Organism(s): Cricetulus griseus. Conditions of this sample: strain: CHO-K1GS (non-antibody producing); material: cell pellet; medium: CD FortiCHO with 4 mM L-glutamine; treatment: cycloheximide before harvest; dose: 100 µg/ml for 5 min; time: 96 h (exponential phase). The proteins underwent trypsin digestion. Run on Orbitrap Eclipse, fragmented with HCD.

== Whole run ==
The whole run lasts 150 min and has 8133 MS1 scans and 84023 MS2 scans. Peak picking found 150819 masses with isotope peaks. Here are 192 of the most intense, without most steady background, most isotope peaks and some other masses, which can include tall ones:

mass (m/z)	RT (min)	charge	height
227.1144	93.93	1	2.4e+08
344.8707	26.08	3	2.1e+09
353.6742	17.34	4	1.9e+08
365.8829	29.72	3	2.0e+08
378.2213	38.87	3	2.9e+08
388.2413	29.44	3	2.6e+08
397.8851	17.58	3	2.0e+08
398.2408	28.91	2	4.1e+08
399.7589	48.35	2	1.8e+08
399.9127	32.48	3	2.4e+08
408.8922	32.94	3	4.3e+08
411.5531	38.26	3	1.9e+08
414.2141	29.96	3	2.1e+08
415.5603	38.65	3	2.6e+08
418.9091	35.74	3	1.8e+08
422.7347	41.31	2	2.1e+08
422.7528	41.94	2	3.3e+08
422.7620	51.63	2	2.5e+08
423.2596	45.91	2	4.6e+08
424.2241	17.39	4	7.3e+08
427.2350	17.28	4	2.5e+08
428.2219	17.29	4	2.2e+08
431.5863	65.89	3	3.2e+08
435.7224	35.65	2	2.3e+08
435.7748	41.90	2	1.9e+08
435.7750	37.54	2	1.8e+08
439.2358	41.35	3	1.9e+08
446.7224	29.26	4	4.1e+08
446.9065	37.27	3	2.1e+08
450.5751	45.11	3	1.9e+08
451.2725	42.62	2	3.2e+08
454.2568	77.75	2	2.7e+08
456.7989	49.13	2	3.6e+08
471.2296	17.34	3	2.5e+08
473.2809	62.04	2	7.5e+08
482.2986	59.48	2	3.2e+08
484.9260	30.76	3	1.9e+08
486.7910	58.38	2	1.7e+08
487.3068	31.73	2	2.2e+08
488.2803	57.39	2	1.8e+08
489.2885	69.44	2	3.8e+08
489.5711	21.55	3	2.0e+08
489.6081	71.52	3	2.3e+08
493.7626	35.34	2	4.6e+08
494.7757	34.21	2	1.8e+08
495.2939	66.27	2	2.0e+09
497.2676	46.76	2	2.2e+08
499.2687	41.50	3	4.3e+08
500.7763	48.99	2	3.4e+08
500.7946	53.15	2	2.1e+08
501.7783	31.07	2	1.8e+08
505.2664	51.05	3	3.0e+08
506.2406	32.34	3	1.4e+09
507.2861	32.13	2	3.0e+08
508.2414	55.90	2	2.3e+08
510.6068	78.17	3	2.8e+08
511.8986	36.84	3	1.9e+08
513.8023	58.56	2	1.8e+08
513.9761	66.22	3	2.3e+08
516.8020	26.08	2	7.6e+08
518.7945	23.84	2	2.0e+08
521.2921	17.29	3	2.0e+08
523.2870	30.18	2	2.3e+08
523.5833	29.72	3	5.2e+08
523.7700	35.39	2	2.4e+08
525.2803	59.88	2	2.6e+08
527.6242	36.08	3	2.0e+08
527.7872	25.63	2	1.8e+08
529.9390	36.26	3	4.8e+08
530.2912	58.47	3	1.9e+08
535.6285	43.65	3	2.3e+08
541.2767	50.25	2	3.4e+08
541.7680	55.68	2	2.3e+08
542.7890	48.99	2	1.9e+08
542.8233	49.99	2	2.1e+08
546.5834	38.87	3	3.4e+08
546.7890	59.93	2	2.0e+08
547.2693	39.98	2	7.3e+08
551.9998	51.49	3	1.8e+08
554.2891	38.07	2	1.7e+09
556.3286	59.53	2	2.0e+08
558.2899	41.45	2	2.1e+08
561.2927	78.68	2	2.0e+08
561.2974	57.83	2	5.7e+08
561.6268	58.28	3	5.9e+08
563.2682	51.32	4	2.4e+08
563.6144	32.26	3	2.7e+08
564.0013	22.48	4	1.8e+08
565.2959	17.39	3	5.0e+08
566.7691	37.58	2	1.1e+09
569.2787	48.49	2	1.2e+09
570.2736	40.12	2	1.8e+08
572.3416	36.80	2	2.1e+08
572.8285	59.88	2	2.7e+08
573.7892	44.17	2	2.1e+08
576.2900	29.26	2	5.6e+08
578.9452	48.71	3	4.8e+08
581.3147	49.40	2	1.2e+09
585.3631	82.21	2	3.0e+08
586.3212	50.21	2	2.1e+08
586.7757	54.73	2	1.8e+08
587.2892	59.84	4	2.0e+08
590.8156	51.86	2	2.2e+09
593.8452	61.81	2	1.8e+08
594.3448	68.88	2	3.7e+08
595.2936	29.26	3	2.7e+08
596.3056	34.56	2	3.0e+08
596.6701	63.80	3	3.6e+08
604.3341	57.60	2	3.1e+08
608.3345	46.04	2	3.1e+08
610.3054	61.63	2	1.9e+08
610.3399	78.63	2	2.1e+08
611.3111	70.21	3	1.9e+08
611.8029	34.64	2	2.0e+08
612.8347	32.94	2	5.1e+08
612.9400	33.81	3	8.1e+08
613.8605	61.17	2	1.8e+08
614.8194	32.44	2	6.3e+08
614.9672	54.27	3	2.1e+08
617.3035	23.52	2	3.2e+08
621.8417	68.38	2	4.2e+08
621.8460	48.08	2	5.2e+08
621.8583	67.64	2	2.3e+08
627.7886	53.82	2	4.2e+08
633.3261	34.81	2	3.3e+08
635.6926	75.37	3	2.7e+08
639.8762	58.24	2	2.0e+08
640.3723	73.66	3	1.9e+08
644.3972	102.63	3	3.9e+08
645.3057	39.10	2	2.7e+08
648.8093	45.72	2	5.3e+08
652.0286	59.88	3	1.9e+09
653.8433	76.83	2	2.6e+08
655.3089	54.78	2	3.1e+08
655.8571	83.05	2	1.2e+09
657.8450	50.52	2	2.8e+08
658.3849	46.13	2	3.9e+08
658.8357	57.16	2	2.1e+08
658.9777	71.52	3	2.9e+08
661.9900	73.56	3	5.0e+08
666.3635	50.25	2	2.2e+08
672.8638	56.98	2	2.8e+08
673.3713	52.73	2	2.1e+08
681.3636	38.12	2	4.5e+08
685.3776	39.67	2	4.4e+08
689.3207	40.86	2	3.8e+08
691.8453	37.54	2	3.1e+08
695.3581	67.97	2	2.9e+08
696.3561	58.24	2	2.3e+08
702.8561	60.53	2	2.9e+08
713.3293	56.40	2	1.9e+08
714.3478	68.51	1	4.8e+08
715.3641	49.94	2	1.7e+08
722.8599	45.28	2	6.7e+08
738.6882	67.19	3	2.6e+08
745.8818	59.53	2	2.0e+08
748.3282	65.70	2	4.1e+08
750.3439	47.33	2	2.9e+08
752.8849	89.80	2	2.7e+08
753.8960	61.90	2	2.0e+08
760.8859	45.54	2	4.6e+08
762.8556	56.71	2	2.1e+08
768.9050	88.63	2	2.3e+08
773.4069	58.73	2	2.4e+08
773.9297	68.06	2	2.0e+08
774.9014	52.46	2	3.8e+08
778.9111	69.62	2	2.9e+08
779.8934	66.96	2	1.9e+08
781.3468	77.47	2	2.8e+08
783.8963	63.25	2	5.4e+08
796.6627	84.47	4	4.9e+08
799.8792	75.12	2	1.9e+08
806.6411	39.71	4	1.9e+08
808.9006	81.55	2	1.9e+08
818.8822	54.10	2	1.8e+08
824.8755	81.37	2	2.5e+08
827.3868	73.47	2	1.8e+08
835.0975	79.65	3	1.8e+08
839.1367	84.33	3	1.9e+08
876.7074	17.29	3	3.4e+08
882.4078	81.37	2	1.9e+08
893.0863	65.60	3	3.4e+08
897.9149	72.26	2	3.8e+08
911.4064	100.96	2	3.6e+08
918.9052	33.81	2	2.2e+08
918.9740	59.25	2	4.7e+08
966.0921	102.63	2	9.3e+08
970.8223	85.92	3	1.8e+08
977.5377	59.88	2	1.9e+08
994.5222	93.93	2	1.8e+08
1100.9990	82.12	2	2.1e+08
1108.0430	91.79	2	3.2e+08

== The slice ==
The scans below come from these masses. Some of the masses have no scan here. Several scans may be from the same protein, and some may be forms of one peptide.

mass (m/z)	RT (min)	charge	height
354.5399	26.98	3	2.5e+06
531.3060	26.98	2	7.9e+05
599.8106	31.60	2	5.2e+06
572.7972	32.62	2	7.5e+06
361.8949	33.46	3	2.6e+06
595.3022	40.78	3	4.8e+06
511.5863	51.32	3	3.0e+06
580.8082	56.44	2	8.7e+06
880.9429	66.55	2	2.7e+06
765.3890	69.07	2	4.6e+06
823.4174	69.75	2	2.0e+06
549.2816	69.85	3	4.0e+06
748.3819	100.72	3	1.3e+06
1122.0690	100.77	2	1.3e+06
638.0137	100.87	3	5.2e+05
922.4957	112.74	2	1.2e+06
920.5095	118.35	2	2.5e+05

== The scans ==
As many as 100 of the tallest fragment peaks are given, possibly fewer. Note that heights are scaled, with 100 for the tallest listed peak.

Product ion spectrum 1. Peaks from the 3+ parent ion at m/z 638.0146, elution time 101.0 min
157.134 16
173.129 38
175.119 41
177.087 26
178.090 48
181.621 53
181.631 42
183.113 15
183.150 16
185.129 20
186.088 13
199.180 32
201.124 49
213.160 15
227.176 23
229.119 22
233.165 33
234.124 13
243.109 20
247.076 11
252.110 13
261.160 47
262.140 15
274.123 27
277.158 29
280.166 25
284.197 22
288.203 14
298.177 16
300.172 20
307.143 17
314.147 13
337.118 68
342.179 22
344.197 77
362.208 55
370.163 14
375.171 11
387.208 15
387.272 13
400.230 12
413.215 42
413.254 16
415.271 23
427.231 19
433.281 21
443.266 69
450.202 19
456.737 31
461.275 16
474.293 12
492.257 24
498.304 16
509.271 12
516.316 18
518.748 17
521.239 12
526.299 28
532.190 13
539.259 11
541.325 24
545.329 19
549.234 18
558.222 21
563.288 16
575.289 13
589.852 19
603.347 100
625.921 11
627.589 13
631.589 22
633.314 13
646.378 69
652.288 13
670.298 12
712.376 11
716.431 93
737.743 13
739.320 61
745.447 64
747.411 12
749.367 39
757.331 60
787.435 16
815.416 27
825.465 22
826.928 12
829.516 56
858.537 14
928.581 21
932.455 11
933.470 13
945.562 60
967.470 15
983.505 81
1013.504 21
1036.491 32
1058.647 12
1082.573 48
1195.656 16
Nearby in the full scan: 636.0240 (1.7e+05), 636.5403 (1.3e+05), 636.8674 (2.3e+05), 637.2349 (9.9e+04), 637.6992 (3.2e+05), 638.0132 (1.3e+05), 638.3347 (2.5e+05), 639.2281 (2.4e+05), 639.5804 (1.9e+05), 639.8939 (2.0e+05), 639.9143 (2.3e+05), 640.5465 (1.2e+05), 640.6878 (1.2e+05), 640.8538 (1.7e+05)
Peptide: NHSVTMSPLSIVTALVDK
Assignment confidence: 99%
Peak assignments:
mz,ion
646.38,y6
745.45,y7
739.32,b7-H2O
757.33,b7
945.56,y9
1036.49,b10-H2O
280.17,int. SPL-H2O
284.20,int. ALV
545.33,y5
518.75,b10-H2O 2+
298.18,int. SPL
967.47,b9
262.14,y2
370.16,b7-H2O 2+
858.54,y8
575.29,b11-H2O 2+
252.11,b2
652.29,b6-H2O
474.29,y4
1058.65,y10
670.30,b6
539.26,b5

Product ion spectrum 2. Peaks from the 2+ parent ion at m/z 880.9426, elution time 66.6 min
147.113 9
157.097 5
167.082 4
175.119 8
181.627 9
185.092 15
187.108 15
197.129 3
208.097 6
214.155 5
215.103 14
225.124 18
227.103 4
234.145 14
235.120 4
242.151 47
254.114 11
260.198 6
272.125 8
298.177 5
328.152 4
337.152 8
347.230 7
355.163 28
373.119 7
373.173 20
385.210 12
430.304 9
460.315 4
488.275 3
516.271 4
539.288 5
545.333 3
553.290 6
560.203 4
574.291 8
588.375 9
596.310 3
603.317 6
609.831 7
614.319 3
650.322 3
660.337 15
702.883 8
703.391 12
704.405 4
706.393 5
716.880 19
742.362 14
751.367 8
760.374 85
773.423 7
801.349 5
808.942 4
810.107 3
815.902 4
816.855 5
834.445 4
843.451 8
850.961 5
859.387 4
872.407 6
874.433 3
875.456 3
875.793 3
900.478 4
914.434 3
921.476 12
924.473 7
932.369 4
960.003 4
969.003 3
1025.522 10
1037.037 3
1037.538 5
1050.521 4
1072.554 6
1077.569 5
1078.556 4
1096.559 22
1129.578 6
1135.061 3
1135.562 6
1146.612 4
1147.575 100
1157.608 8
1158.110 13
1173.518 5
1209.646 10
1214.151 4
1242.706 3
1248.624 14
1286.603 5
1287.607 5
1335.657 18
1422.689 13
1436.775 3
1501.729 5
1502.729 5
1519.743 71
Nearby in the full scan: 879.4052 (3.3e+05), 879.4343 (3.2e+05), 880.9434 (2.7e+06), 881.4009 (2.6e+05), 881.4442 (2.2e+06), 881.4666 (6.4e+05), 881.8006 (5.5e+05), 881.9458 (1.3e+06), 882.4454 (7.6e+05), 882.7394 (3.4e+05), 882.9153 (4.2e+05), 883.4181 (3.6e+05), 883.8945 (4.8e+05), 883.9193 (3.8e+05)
Peptide: LQPSSTPESMDQLLSK
Assignment confidence: 99%
Peak assignments:
mz,ion
1147.58,y10
760.37,y14 2+
1519.74,y14
242.15,b2
373.17,int. PSST
225.12,b2-NH3
1335.66,y12
185.09,int. PS
234.15,y2
1248.62,y11
1422.69,y13
921.48,y8
254.11,int. PSS-H2O
147.11,y1
588.38,y5
574.29,y10 2+
272.13,int. PSS
751.37,y14-H2O 2+
347.23,y3
157.10,int. PS-CO
1173.52,b11
1502.73,y14-H2O M+1
1501.73,y14-H2O
214.16,a2
328.15,int. TPE
460.32,y4
227.10,int. PE
560.20,int. PESMD
167.08,int. PS-H2O
834.45,y7
1050.52,y9
596.31,b6-H2O
614.32,b6

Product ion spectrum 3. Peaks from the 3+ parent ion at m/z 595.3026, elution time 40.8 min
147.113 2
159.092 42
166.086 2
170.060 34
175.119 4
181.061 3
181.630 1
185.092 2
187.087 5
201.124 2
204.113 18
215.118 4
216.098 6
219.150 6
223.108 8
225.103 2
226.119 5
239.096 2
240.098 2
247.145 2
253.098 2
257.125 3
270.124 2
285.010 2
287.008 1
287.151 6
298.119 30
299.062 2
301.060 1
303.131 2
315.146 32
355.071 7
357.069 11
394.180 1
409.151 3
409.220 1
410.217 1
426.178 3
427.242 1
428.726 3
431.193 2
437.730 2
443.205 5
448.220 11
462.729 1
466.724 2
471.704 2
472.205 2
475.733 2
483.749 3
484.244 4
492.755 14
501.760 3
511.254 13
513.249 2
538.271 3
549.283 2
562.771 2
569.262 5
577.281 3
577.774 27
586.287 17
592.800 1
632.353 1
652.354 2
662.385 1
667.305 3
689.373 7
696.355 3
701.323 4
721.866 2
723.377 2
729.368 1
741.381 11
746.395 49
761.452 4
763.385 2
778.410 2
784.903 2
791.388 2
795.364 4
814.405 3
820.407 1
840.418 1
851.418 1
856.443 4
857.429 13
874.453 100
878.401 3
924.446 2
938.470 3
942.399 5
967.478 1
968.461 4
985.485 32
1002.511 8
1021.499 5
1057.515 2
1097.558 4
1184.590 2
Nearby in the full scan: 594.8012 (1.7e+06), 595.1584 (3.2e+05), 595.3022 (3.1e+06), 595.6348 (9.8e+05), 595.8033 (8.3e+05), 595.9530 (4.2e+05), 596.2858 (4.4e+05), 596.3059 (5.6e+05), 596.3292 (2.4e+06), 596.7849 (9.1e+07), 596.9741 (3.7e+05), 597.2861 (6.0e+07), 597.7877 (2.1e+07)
Peptide: TNSPSISPSVLSNSEHK
Assignment confidence: 90%
Peak assignments:
mz,ion
741.38,y14 2+
216.10,b2
1097.56,y10
701.32,y6
814.41,y7
1184.59,y11
147.11,y1
784.90,y15 2+
549.28,y10 2+
303.13,b3
592.80,y11 2+

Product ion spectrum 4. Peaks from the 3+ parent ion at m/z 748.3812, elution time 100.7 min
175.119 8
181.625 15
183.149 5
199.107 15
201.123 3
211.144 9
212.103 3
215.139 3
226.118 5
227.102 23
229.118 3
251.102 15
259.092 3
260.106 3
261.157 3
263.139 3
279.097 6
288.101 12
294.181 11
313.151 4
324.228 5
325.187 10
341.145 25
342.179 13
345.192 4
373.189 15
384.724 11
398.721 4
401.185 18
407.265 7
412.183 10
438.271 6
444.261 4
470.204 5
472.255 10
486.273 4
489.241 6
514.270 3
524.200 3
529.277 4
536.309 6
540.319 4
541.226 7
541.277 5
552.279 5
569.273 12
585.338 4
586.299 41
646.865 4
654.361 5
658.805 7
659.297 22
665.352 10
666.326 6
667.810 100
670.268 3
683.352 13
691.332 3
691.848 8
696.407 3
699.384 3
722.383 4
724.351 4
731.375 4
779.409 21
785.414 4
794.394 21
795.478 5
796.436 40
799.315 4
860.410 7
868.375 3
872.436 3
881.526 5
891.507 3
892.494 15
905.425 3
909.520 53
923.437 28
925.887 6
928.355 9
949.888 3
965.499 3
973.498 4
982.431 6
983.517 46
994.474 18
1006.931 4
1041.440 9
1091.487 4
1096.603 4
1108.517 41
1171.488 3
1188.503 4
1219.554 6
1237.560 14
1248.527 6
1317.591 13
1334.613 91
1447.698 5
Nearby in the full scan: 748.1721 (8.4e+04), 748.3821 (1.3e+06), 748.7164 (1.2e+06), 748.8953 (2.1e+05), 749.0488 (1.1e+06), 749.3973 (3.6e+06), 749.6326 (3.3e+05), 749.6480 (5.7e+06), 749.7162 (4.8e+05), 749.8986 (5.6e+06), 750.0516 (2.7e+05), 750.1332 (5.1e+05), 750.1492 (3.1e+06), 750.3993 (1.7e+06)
Peptide: GPAFVNPLIPENAEEEELFK
Assignment confidence: 98%
Peak assignments:
mz,ion
667.81,y11 2+
1334.61,y11
909.52,b9
586.30,b6
1108.52,y9
796.44,b8
923.44,y7
341.15,int. PEN
227.10,int. PE
659.30,y11-NH3 2+
794.39,y6
779.41,b8-NH3
994.47,y8
892.49,b9-NH3
199.11,int. PE-CO
373.19,b4
1237.56,y10
683.35,b7
1317.59,y11-NH3
569.27,b6-NH3
294.18,y2
412.18,int. PENA
472.26,b5
325.19,int. NPL
665.35,y5
211.14,int. PL
541.23,int. PENAE
658.81,y11-H2O 2+
407.27,y3
666.33,b7-NH3
438.27,int. NPLI
536.31,y4
1219.55,y10-H2O
226.12,b3
1447.70,y12
881.53,a9
183.15,int. PL-CO
324.23,int. PLI
529.28,int. PAFVN
1091.49,y9-NH3
345.19,a4
724.35,y12 2+
444.26,a5
212.10,int. NP
670.27,int. PENAEE
905.43,y7-H2O
891.51,b9-H2O
259.09,int. EE
Looks chimeric with: IATETDQIGTEIIEELGEQR, charge 3, m/z 749.05; its peaks: y1 175.12, y4 489.24, y7 860.41, b8 872.44, y8 973.50

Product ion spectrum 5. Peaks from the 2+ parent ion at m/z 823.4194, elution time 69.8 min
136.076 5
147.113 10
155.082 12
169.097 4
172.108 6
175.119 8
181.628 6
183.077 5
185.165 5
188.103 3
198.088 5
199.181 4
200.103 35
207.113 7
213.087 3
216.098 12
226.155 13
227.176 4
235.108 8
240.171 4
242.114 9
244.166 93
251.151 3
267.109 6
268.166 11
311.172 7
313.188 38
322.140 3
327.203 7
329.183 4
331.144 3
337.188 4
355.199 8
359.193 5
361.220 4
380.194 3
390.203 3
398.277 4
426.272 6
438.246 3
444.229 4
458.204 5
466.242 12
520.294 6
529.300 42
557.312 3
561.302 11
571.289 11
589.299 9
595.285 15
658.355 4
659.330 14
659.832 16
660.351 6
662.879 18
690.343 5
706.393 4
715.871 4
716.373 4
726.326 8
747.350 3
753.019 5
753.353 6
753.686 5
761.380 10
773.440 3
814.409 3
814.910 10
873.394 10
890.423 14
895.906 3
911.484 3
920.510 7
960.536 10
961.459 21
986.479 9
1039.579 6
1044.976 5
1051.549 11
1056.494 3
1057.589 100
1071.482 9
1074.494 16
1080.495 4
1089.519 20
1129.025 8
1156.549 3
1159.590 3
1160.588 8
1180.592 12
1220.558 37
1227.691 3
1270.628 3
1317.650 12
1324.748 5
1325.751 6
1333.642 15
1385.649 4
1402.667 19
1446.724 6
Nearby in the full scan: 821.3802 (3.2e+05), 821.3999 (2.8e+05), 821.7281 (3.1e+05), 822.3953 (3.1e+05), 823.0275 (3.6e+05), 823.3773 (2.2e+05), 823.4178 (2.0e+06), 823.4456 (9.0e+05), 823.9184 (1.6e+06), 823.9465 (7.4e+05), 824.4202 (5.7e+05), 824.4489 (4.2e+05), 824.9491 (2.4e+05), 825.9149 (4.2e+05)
Peptide: NTIHEMFLSTLDPK
Assignment confidence: 99%
Peak assignments:
mz,ion
244.17,y2
1402.67,b12
659.83,y11 2+ M+1
595.29,b5
659.33,y11 2+
226.16,y2-H2O
1180.59,y10
1317.65,y11
216.10,b2
466.24,b4
1051.55,y9
147.11,y1
814.91,parent-NH3 2+
873.39,b7
986.48,b8
726.33,b6
311.17,b3-H2O
920.51,y8
660.35,y6
198.09,b2-H2O
359.19,y3
1385.65,b12-NH3
716.37,y12 2+ M+1
715.87,y12 2+
329.18,b3
773.44,y7
188.10,a2
380.19,int. IHE
814.41,parent-H2O 2+
1156.55,b10-H2O
438.25,a4
Looks chimeric with: SFSPGLPPQSSSLTLK, charge 2, m/z 823.45; its peaks: b2 235.11, b3 322.14, b6 589.30, y9 960.54, y10 1057.59, y12 1227.69, y13 1324.75

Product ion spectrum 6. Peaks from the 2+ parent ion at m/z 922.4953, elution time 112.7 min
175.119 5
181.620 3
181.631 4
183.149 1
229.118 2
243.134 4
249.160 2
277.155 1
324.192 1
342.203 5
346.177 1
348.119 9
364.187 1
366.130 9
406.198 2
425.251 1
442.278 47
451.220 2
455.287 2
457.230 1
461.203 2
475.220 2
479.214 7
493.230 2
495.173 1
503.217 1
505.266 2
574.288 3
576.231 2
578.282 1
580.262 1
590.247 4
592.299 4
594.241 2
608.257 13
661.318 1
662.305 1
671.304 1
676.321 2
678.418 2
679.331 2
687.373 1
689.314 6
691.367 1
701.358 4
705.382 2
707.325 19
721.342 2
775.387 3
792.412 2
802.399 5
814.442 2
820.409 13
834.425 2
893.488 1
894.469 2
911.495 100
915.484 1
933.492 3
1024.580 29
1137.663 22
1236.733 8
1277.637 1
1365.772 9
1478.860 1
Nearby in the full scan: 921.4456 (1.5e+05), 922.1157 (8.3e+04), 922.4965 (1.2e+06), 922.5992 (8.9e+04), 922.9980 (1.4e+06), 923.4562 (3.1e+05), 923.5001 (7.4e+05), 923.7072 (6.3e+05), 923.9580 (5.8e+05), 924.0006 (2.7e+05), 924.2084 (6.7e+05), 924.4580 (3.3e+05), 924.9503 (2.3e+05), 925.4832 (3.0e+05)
Peptide: DSYIEVLLPLGSDPGLR
Assignment confidence: 99%
Peak assignments:
mz,ion
911.50,y9
442.28,y4
1024.58,y10
1137.66,y11
707.33,b6
608.26,b5
820.41,b7
348.12,b3-H2O
1365.77,y13
366.13,b3
1236.73,y12
479.21,b4
689.31,b6-H2O
802.40,b7-H2O
175.12,y1
342.20,int. IEV
701.36,y7
243.13,int. IE
590.25,b5-H2O
933.49,b8
679.33,a6
406.20,int. YIE
493.23,int. SYIE
461.20,b4-H2O
792.41,a7
229.12,int. EV
814.44,y8
455.29,int. IEVL
505.27,int. YIEV
249.16,int. YI-CO
451.22,a4
894.47,y9-NH3
580.26,a5
364.19,int. SYI
1478.86,y14
425.25,y4-NH3
915.48,b8-H2O
346.18,int. SYI-H2O
324.19,int. IEV-H2O
893.49,y9-H2O
277.16,int. YI

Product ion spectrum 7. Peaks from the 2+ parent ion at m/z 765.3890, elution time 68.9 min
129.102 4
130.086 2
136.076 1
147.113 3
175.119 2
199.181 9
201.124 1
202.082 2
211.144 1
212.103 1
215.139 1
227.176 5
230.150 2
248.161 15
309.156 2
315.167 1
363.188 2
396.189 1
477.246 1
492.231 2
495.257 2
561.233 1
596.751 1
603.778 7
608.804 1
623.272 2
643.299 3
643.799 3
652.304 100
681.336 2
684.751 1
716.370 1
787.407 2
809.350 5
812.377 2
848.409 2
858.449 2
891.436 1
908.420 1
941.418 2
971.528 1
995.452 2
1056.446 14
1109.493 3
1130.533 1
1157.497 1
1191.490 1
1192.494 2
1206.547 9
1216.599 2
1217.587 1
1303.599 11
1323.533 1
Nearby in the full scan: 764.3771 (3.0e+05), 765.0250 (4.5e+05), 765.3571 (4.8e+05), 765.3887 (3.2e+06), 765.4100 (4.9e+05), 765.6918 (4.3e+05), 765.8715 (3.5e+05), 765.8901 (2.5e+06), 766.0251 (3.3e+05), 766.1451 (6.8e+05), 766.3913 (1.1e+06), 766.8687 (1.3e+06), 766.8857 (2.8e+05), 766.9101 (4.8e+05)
Peptide: ILPPNSVWMEDTK
Assignment confidence: 99%
Peak assignments:
mz,ion
652.30,y11 2+
248.16,y2
1303.60,y11
199.18,a2
1206.55,y10
603.78,y10 2+
227.18,b2
809.35,y6
129.10,y1-H2O
1109.49,y9
643.80,y11-H2O 2+ M+1
643.30,y11-H2O 2+
147.11,y1
995.45,y8
495.26,int. PPNSV
623.27,y5
363.19,y3
230.15,y2-H2O
202.08,int. NS
492.23,y4
681.34,int. PPNSVW
309.16,int. PPN
130.09,y1-NH3
396.19,int. PPNS
212.10,int. PN
908.42,y7
211.14,int. LP

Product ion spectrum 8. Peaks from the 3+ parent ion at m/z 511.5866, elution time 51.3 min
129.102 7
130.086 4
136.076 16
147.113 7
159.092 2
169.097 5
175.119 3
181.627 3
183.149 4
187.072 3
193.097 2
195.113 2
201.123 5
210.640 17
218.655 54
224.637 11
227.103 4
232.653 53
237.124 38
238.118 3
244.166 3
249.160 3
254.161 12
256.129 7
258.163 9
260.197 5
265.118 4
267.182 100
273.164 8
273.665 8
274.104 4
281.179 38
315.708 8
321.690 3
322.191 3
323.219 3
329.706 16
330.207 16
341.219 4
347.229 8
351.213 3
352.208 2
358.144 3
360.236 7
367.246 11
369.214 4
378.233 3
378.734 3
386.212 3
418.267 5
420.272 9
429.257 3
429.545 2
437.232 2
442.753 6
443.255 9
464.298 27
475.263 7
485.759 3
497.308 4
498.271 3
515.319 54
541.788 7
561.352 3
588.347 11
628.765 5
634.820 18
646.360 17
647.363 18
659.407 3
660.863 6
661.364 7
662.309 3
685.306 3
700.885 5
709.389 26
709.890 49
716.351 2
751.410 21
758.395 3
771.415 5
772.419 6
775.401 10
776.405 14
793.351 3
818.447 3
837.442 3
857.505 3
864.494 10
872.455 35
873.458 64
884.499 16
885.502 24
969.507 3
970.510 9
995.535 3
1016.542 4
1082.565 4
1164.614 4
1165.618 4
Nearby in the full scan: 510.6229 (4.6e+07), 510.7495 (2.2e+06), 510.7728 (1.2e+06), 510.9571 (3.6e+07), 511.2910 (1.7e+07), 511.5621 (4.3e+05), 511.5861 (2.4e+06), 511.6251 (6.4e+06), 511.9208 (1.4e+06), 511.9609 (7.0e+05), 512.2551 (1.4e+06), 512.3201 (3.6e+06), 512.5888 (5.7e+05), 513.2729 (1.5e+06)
Peptide: TYGESMLYLDGKR
Assignment confidence: 90%
Peak assignments:
mz,ion
237.12,a2
751.41,y6
634.82,y11 2+
136.08,imm Y
588.35,y5
864.49,y7
475.26,y4
360.24,y3
541.79,y9 2+
1082.57,y9
265.12,b2
175.12,y1
995.54,y8
498.27,y8 2+
716.35,y12 2+
Looks chimeric with: LPRPPPPEMPASLK, charge 3, m/z 510.62; its peaks: y1 147.11, y2 260.20, y3 347.23, b3 367.25, y4 418.27, b4 464.30, y5 515.32, b5 561.35, y6 646.36, y7 775.40, y8 872.46, b8 884.50, y9 969.51

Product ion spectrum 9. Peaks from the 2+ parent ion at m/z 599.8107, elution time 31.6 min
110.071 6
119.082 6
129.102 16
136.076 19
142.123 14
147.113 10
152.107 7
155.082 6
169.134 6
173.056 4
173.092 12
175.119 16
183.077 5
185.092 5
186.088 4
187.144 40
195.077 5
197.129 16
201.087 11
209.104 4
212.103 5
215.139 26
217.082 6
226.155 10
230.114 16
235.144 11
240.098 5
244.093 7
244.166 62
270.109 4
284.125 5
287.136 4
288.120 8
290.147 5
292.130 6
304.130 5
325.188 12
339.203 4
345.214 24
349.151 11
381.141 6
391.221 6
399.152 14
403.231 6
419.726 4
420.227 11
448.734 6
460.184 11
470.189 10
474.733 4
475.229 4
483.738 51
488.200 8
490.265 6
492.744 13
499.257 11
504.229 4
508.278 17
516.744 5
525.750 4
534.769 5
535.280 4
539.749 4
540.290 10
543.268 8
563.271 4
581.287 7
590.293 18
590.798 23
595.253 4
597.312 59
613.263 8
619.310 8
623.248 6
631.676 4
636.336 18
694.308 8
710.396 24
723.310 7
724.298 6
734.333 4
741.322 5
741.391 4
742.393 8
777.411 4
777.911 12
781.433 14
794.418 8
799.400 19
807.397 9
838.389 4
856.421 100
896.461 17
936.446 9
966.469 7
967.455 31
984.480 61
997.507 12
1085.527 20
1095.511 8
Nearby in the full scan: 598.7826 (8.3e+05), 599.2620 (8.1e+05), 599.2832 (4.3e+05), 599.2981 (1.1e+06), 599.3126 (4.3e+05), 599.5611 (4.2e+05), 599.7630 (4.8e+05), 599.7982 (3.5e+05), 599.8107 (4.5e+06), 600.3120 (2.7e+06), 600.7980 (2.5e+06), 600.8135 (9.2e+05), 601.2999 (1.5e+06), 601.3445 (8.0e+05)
Peptide: LTQGYQYTPK
Assignment confidence: 99%
Peak assignments:
mz,ion
856.42,y7
244.17,y2
984.48,y8
483.74,y8-H2O 2+
187.14,a2
967.46,y8-NH3
215.14,b2
345.21,y3
590.80,parent-H2O 2+
1085.53,y9
136.08,imm Y
799.40,y6
636.34,y5
508.28,y4
129.10,y1-H2O
197.13,b2-H2O
230.11,int. TQ
492.74,y8 2+
325.19,b3-H2O
349.15,int. QGY
147.11,y1
226.16,y2-H2O
543.27,y9 2+
619.31,y5-NH3
966.47,y8-H2O
292.13,int. YQ
490.27,y4-H2O
212.10,int. TQ-H2O
287.14,int. TQG
186.09,int. QG

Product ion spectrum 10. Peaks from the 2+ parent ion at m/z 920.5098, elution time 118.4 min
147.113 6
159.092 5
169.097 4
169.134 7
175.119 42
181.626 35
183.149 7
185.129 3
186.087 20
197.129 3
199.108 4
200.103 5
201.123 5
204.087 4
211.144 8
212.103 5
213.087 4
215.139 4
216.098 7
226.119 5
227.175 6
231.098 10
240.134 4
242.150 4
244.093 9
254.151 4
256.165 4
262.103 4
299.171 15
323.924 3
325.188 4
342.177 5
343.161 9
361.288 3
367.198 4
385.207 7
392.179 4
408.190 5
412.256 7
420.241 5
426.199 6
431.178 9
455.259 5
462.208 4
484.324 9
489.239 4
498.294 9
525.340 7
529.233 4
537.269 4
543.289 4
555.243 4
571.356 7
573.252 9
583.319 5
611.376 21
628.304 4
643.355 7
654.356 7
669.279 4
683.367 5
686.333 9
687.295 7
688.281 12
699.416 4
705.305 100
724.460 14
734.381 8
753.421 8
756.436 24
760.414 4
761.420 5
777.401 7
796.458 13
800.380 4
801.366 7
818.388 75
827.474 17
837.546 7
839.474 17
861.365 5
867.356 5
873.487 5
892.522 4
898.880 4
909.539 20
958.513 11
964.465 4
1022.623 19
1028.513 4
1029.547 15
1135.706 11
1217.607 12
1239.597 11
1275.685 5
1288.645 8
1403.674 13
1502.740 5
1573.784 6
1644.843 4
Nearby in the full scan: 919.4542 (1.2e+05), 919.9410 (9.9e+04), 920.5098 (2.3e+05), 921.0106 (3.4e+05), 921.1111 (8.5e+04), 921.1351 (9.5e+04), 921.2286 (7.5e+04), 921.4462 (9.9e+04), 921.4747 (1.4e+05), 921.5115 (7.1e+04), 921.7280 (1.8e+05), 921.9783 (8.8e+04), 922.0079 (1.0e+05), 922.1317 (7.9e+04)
Peptide: GQIPSSLLLLLPTGSTEN
Assignment confidence: 90%
Peak assignments:
mz,ion
705.31,y7
818.39,y8
611.38,int. PSSLLL
186.09,b2
909.54,b9
1022.62,b10
299.17,b3
796.46,b8
688.28,y7-NH3
1135.71,b11
343.16,int. PTGS
573.25,int. PTGSTE
498.29,int. PSSLL
244.09,y2-H2O
385.21,int. IPSS
687.30,y7-H2O
801.37,y8-NH3
683.37,b7
800.38,y8-H2O
262.10,y2

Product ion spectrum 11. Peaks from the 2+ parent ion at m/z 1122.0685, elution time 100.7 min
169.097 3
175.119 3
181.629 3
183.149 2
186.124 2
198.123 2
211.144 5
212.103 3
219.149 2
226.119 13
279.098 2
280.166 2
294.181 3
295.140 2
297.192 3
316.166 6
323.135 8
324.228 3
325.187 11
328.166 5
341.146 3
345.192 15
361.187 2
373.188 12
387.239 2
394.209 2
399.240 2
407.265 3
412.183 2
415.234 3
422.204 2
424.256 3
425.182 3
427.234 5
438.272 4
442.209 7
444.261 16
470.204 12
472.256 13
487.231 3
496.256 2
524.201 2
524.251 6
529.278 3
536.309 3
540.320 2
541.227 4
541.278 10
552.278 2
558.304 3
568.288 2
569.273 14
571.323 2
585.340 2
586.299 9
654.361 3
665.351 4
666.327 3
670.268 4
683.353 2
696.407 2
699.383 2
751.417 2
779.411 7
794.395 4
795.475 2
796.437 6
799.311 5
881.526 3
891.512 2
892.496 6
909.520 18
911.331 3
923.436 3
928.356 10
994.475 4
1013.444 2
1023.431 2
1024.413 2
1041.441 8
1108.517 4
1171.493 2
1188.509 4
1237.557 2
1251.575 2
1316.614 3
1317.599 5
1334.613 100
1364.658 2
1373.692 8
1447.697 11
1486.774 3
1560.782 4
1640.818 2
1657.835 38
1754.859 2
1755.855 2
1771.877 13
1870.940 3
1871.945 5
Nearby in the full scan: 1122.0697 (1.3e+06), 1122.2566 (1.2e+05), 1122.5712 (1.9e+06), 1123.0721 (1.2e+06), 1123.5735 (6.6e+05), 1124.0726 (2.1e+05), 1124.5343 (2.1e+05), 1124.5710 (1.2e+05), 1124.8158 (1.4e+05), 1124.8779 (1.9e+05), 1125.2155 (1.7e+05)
The same neutral mass as scan 4, in a different charge state and at about the same time. The peaks in common include that scan's y5, y6, y7, y8, y9, y10, y11 and y12.
Peptide: GPAFVNPLIPENAEEEELFK
Assignment confidence: 99%
Peak assignments:
mz,ion
1334.61,y11
1657.84,y14
909.52,b9
444.26,a5
345.19,a4
569.27,b6-NH3
1771.88,y15
226.12,b3
472.26,b5
373.19,b4
325.19,int. NPL
1447.70,y12
586.30,b6
323.14,int. PEN-H2O
779.41,b8-NH3
796.44,b8
892.50,b9-NH3
316.17,int. PAF
211.14,int. PL
1871.95,y16 M+1
794.40,y6
665.35,y5
1108.52,y9
438.27,int. NPLI
1560.78,y13
541.23,int. PENAE
994.48,y8
670.27,int. PENAEE
881.53,a9
415.23,int. PAFV
536.31,y4
1870.94,y16
294.18,y2
923.44,y7
666.33,b7-NH3
169.10,int. PA
341.15,int. PEN
529.28,int. PAFVN
558.30,a6
424.26,int. VNPL
212.10,int. NP
324.23,int. PLI
407.27,y3
1755.86,y15-NH3 M+1
1640.82,y14-NH3
1237.56,y10
183.15,int. PL-CO
412.18,int. PENA
683.35,b7
568.29,b6-H2O
361.19,int. FVN
1754.86,y15-NH3
198.12,a3
891.51,b9-H2O

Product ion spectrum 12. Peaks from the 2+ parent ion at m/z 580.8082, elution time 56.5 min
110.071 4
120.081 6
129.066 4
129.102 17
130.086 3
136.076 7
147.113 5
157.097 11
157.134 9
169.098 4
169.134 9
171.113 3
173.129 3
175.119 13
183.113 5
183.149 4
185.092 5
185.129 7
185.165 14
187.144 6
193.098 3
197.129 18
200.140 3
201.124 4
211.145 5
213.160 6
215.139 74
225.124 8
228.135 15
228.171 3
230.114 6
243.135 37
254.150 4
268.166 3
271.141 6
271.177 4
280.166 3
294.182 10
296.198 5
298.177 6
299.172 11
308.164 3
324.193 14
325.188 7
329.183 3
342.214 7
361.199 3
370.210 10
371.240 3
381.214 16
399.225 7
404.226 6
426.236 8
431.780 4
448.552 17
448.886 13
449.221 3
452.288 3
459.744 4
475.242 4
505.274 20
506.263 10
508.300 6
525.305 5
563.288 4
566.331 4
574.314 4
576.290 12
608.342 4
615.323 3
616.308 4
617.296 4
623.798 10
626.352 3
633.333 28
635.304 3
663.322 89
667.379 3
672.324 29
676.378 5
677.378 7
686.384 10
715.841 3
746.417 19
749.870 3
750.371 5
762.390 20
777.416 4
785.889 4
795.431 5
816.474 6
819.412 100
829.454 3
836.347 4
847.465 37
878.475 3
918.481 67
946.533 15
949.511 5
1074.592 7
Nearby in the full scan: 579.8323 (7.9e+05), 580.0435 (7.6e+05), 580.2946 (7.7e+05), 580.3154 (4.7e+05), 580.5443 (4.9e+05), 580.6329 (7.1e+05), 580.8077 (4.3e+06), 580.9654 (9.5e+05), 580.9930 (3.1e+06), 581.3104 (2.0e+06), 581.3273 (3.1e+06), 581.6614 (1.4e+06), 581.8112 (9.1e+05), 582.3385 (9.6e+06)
Peptide: EIVGVSTNWR
Assignment confidence: 99%
Peak assignments:
mz,ion
819.41,y7
663.32,y5
215.14,a2
918.48,y8
243.14,b2
762.39,y6
129.10,int. VG-CO
381.21,b4-H2O
185.17,int. IV-CO
324.19,b3-H2O
175.12,y1
576.29,y4
157.10,int. VG
225.12,b2-H2O
399.23,b4
213.16,int. IV
475.24,y3
459.74,y8 2+
361.20,y2
Looks chimeric with: AGVAAPVTQVTLQTTQR, charge 3, m/z 580.99; its peaks: b2 129.07, b3 228.14, b4 299.17, b5 370.21, y3 404.23, y4 505.27, b7 566.33, y5 633.33, b8 667.38, y6 746.42, y7 847.47, y8 946.53, y9 1074.59

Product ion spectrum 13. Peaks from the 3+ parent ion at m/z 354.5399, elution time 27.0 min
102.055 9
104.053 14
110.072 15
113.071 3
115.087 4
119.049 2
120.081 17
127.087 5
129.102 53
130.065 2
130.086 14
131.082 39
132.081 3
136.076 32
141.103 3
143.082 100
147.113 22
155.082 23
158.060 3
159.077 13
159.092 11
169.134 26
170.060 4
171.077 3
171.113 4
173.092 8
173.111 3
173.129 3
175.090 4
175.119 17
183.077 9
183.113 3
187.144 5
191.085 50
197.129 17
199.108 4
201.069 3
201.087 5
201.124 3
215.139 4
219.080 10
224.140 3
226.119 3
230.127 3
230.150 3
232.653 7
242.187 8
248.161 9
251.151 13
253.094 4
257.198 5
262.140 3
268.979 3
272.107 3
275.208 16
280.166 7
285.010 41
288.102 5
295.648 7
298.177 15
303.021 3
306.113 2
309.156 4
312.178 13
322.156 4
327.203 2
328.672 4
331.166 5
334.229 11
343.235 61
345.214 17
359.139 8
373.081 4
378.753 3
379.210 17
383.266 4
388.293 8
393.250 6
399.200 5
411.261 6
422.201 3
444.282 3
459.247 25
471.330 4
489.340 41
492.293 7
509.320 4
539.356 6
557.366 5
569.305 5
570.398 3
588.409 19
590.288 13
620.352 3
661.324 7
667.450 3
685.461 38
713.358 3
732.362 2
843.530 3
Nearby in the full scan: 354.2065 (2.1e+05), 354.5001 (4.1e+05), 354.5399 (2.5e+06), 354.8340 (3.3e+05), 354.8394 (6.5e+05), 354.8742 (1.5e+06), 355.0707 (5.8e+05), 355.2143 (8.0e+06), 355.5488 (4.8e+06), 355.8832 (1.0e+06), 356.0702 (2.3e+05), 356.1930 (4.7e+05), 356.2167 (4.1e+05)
Peptide: SMSAPVTLKK
Assignment confidence: 99%
Peak assignments:
mz,ion
343.24,y6 2+
129.10,y1-H2O
191.09,a2
489.34,y4
685.46,y6
147.11,y1
588.41,y5
275.21,y2
298.18,int. PVT
104.05,imm M
130.09,y1-NH3
334.23,y6-H2O 2+
219.08,b2
359.14,b4-H2O
388.29,y3
280.17,int. PVT-H2O
539.36,int. PVTLK
411.26,int. PVTL
288.10,b3-H2O
257.20,y2-H2O
471.33,y4-H2O
667.45,y6-H2O
843.53,y8
378.75,y7 2+
570.40,y5-H2O
201.07,b2-H2O
306.11,b3
Looks chimeric with: LHQLQVPTK, charge 3, m/z 355.21; its peaks: y2 248.16, b2 251.15, y3 345.21, b3 379.21, y4 444.28, b4 492.29, b5 620.35

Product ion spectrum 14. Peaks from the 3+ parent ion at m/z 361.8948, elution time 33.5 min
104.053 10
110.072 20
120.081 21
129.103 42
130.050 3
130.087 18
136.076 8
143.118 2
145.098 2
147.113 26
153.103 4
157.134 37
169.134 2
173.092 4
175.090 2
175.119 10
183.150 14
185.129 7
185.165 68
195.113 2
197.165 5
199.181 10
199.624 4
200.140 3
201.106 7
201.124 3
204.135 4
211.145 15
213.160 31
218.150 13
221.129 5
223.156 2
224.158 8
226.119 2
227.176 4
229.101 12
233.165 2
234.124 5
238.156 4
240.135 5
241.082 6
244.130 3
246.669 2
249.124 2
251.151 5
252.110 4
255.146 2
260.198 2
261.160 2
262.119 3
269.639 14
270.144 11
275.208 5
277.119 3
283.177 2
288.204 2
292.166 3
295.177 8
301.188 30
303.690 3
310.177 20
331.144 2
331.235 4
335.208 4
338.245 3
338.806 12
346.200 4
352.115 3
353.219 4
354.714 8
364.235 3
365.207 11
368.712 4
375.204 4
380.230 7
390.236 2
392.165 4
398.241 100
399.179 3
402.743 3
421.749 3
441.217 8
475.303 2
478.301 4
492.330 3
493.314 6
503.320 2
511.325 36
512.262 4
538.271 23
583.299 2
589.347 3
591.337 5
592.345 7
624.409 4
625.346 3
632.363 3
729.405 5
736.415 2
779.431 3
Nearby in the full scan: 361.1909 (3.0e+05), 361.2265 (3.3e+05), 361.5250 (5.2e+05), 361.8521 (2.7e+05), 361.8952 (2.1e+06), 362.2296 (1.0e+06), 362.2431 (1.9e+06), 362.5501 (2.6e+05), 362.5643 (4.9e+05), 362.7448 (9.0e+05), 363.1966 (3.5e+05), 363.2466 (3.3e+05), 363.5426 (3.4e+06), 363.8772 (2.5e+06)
Peptide: KLLHNFLAK
Assignment confidence: 99%
Peak assignments:
mz,ion
129.10,y1-H2O
147.11,y1
120.08,imm F
110.07,imm H
130.09,y1-NH3
218.15,y2
365.21,y6 2+
295.18,b5-NH3 2+
592.35,y5
729.41,y6
331.24,y3
238.16,b4-NH3 2+
478.30,y4
368.71,b6-NH3 2+
201.12,y2-NH3
589.35,b5-NH3
421.75,y7 2+
338.25,b3-NH3
492.33,b4
303.69,b5 2+
200.14,y2-H2O
475.30,b4-NH3
736.42,b6-NH3
246.67,b4 2+
169.13,b3-H2O 2+

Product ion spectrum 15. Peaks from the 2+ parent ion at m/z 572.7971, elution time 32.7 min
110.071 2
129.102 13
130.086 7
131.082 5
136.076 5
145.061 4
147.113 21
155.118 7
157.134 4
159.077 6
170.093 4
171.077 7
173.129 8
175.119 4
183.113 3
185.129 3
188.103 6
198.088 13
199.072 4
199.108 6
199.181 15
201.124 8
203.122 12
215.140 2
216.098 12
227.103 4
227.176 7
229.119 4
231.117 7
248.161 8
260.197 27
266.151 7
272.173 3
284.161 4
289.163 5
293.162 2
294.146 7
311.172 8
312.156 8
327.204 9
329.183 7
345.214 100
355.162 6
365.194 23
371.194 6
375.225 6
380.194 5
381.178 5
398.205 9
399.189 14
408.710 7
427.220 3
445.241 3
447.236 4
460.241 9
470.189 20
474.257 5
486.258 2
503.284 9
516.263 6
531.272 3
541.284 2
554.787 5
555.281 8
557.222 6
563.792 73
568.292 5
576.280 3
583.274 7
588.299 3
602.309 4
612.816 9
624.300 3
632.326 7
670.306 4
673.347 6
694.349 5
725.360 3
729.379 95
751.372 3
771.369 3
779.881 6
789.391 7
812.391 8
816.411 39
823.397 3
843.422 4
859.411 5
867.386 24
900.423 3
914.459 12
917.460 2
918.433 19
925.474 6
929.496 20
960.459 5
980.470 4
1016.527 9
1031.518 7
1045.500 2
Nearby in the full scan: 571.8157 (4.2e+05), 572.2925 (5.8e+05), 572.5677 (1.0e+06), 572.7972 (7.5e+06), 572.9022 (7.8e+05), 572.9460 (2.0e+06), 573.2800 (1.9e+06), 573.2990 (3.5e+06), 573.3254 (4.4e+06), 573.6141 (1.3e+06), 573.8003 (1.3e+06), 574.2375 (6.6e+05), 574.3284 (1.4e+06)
Peptide: QSLSPEQDIK
Assignment confidence: 99%
Peak assignments:
mz,ion
729.38,y6
563.79,parent-H2O 2+
816.41,y7
260.20,y2
867.39,b8-H2O
365.19,y6 2+
147.11,y1
929.50,y8
470.19,int. PEQD
399.19,b4-NH3
198.09,b2-H2O
129.10,y1-H2O
216.10,b2
503.28,y4
398.21,b4-H2O
1016.53,y9
201.12,int. SL
311.17,b3-H2O
312.16,b3-NH3
173.13,int. SL-CO
583.27,int. PEQDI
632.33,y5
130.09,y1-NH3
408.71,y7 2+
329.18,b3
188.10,a2
355.16,int. PEQ
199.11,int. PE-CO
375.23,y3
980.47,b9-H2O
199.07,b2-NH3
227.10,int. PE
229.12,int. DI
624.30,b6-H2O
427.22,int. LSPE
183.11,int. SL-H2O
486.26,y4-NH3

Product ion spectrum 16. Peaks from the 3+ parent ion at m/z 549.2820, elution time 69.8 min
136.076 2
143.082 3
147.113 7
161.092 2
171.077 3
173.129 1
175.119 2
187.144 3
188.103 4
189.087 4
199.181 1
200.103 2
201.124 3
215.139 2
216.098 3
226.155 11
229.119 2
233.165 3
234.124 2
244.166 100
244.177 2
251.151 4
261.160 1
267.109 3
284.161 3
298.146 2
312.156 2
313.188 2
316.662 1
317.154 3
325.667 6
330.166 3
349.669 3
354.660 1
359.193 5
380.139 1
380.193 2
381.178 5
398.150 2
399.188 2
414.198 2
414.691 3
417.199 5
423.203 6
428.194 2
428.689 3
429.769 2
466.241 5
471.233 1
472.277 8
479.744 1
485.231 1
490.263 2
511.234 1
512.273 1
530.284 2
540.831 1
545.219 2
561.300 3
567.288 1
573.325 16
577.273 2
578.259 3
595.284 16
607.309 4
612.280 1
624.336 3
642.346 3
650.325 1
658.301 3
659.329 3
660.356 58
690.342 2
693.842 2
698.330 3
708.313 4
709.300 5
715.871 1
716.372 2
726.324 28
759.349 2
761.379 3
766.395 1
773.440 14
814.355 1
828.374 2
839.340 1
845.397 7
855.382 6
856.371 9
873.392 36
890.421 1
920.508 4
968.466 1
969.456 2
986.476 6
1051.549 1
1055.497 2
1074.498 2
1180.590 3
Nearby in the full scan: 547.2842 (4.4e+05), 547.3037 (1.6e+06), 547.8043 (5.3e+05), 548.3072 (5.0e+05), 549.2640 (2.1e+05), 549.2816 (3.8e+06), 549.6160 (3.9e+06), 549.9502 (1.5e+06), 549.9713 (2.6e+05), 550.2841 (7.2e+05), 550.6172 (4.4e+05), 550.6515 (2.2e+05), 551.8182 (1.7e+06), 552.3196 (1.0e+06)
Same neutral mass as scan 5, in a different charge state and at about the same time. Shared peaks include scan 5's y3, y6, y7, y8, y9, y10, y11 2+ and y12 2+.
Peptide: NTIHEMFLSTLDPK
Assignment confidence: 99%
Peak assignments:
mz,ion
244.17,y2
660.36,y6
873.39,b7
726.32,b6
573.33,y5
595.28,b5
773.44,y7
226.16,y2-H2O
856.37,b7-NH3
472.28,y4
845.40,a7
147.11,y1
855.38,b7-H2O
986.48,b8
417.20,int. STLD
709.30,b6-NH3
359.19,y3
466.24,b4
189.09,int. ST
188.10,a2
251.15,int. IH
708.31,b6-H2O
920.51,y8
216.10,b2
233.17,int. FL-CO
171.08,int. ST-H2O
428.69,b7-NH3 2+
330.17,int. TLD
578.26,b5-NH3
267.11,int. HE
187.14,int. TI-CO
659.33,y11 2+
201.12,int. LS
642.35,y6-H2O
698.33,a6
1180.59,y10
380.19,int. IHE
545.22,int. HEMF
215.14,int. TI
1055.50,b9-H2O
577.27,b5-H2O
398.15,int. HEM
969.46,b8-NH3
312.16,b3-NH3
298.15,b5 2+
161.09,int. ST-CO
428.19,b7-H2O 2+
716.37,y12 2+ M+1
229.12,int. LD
485.23,b8-NH3 2+
261.16,int. FL
1051.55,y9
650.33,y11-H2O 2+
567.29,a5
968.47,b8-H2O
173.13,int. LS-CO
511.23,int. IHEM
715.87,y12 2+
354.66,b6-H2O 2+
766.40,y13 2+
380.14,int. HEM-H2O

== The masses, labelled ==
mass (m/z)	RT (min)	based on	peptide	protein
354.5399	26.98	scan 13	SMSAPVTLKK	Acyl-coenzyme A thioesterase 9 (A0A061HZ82)
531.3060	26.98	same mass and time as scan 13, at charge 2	SMSAPVTLKK	Acyl-coenzyme A thioesterase 9 (A0A061HZ82)
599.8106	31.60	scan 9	LTQGYQYTPK	Acyl-coenzyme A thioesterase 9 (A0A061HZ82)
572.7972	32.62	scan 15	QSLSPEQDIK	Acyl-coenzyme A thioesterase 9 (A0A061HZ82)
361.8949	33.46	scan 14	KLLHNFLAK	Acyl-coenzyme A thioesterase 9 (A0A061HZ82)
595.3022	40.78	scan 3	TNSPSISPSVLSNSEHK	Atxn2
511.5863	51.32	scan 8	TYGESMLYLDGKR	Acyl-coenzyme A thioesterase 9 (A0A061HZ82)
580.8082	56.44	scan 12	EIVGVSTNWR	Acyl-coenzyme A thioesterase 9 (A0A061HZ82)
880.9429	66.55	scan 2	LQPSSTPESMDQLLSK	Atxn2
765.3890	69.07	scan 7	ILPPNSVWMEDTK	Acyl-coenzyme A thioesterase 9 (A0A061HZ82)
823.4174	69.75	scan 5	NTIHEMFLSTLDPK	Acyl-coenzyme A thioesterase 9 (A0A061HZ82)
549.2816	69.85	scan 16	NTIHEMFLSTLDPK	Acyl-coenzyme A thioesterase 9 (A0A061HZ82)
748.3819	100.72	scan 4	GPAFVNPLIPENAEEEELFK	Acyl-coenzyme A thioesterase 9 (A0A061HZ82)
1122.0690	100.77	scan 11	GPAFVNPLIPENAEEEELFK	Acyl-coenzyme A thioesterase 9 (A0A061HZ82)
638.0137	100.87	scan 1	NHSVTMSPLSIVTALVDK	Acyl-coenzyme A thioesterase 9 (A0A061HZ82)
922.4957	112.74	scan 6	DSYIEVLLPLGSDPGLR	Acyl-coenzyme A thioesterase 9 (A0A061HZ82)
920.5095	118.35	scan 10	GQIPSSLLLLLPTGSTEN	Atxn2

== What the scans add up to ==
- Scans 1, 4, 5, 6, 7, 8, 9, 11, 12, 13, 14, 15 and 16: 11 peptides of Acyl-coenzyme A thioesterase 9 (H671_xg20731, A0A061HZ82). These scans cover residues 42-51, 73-82, 92-100, 112-128, 161-178, 184-193, 240-259, 287-300, 308-320, 436-448 and 452-461 of its 483 residues.
- Scans 2, 3 and 10: 3 peptides of Ataxin-2 isoform X7 (Atxn2, A0A9J7FWE1). These scans cover residues 771-786, 824-840 and 1233-1250 of its 1250 residues.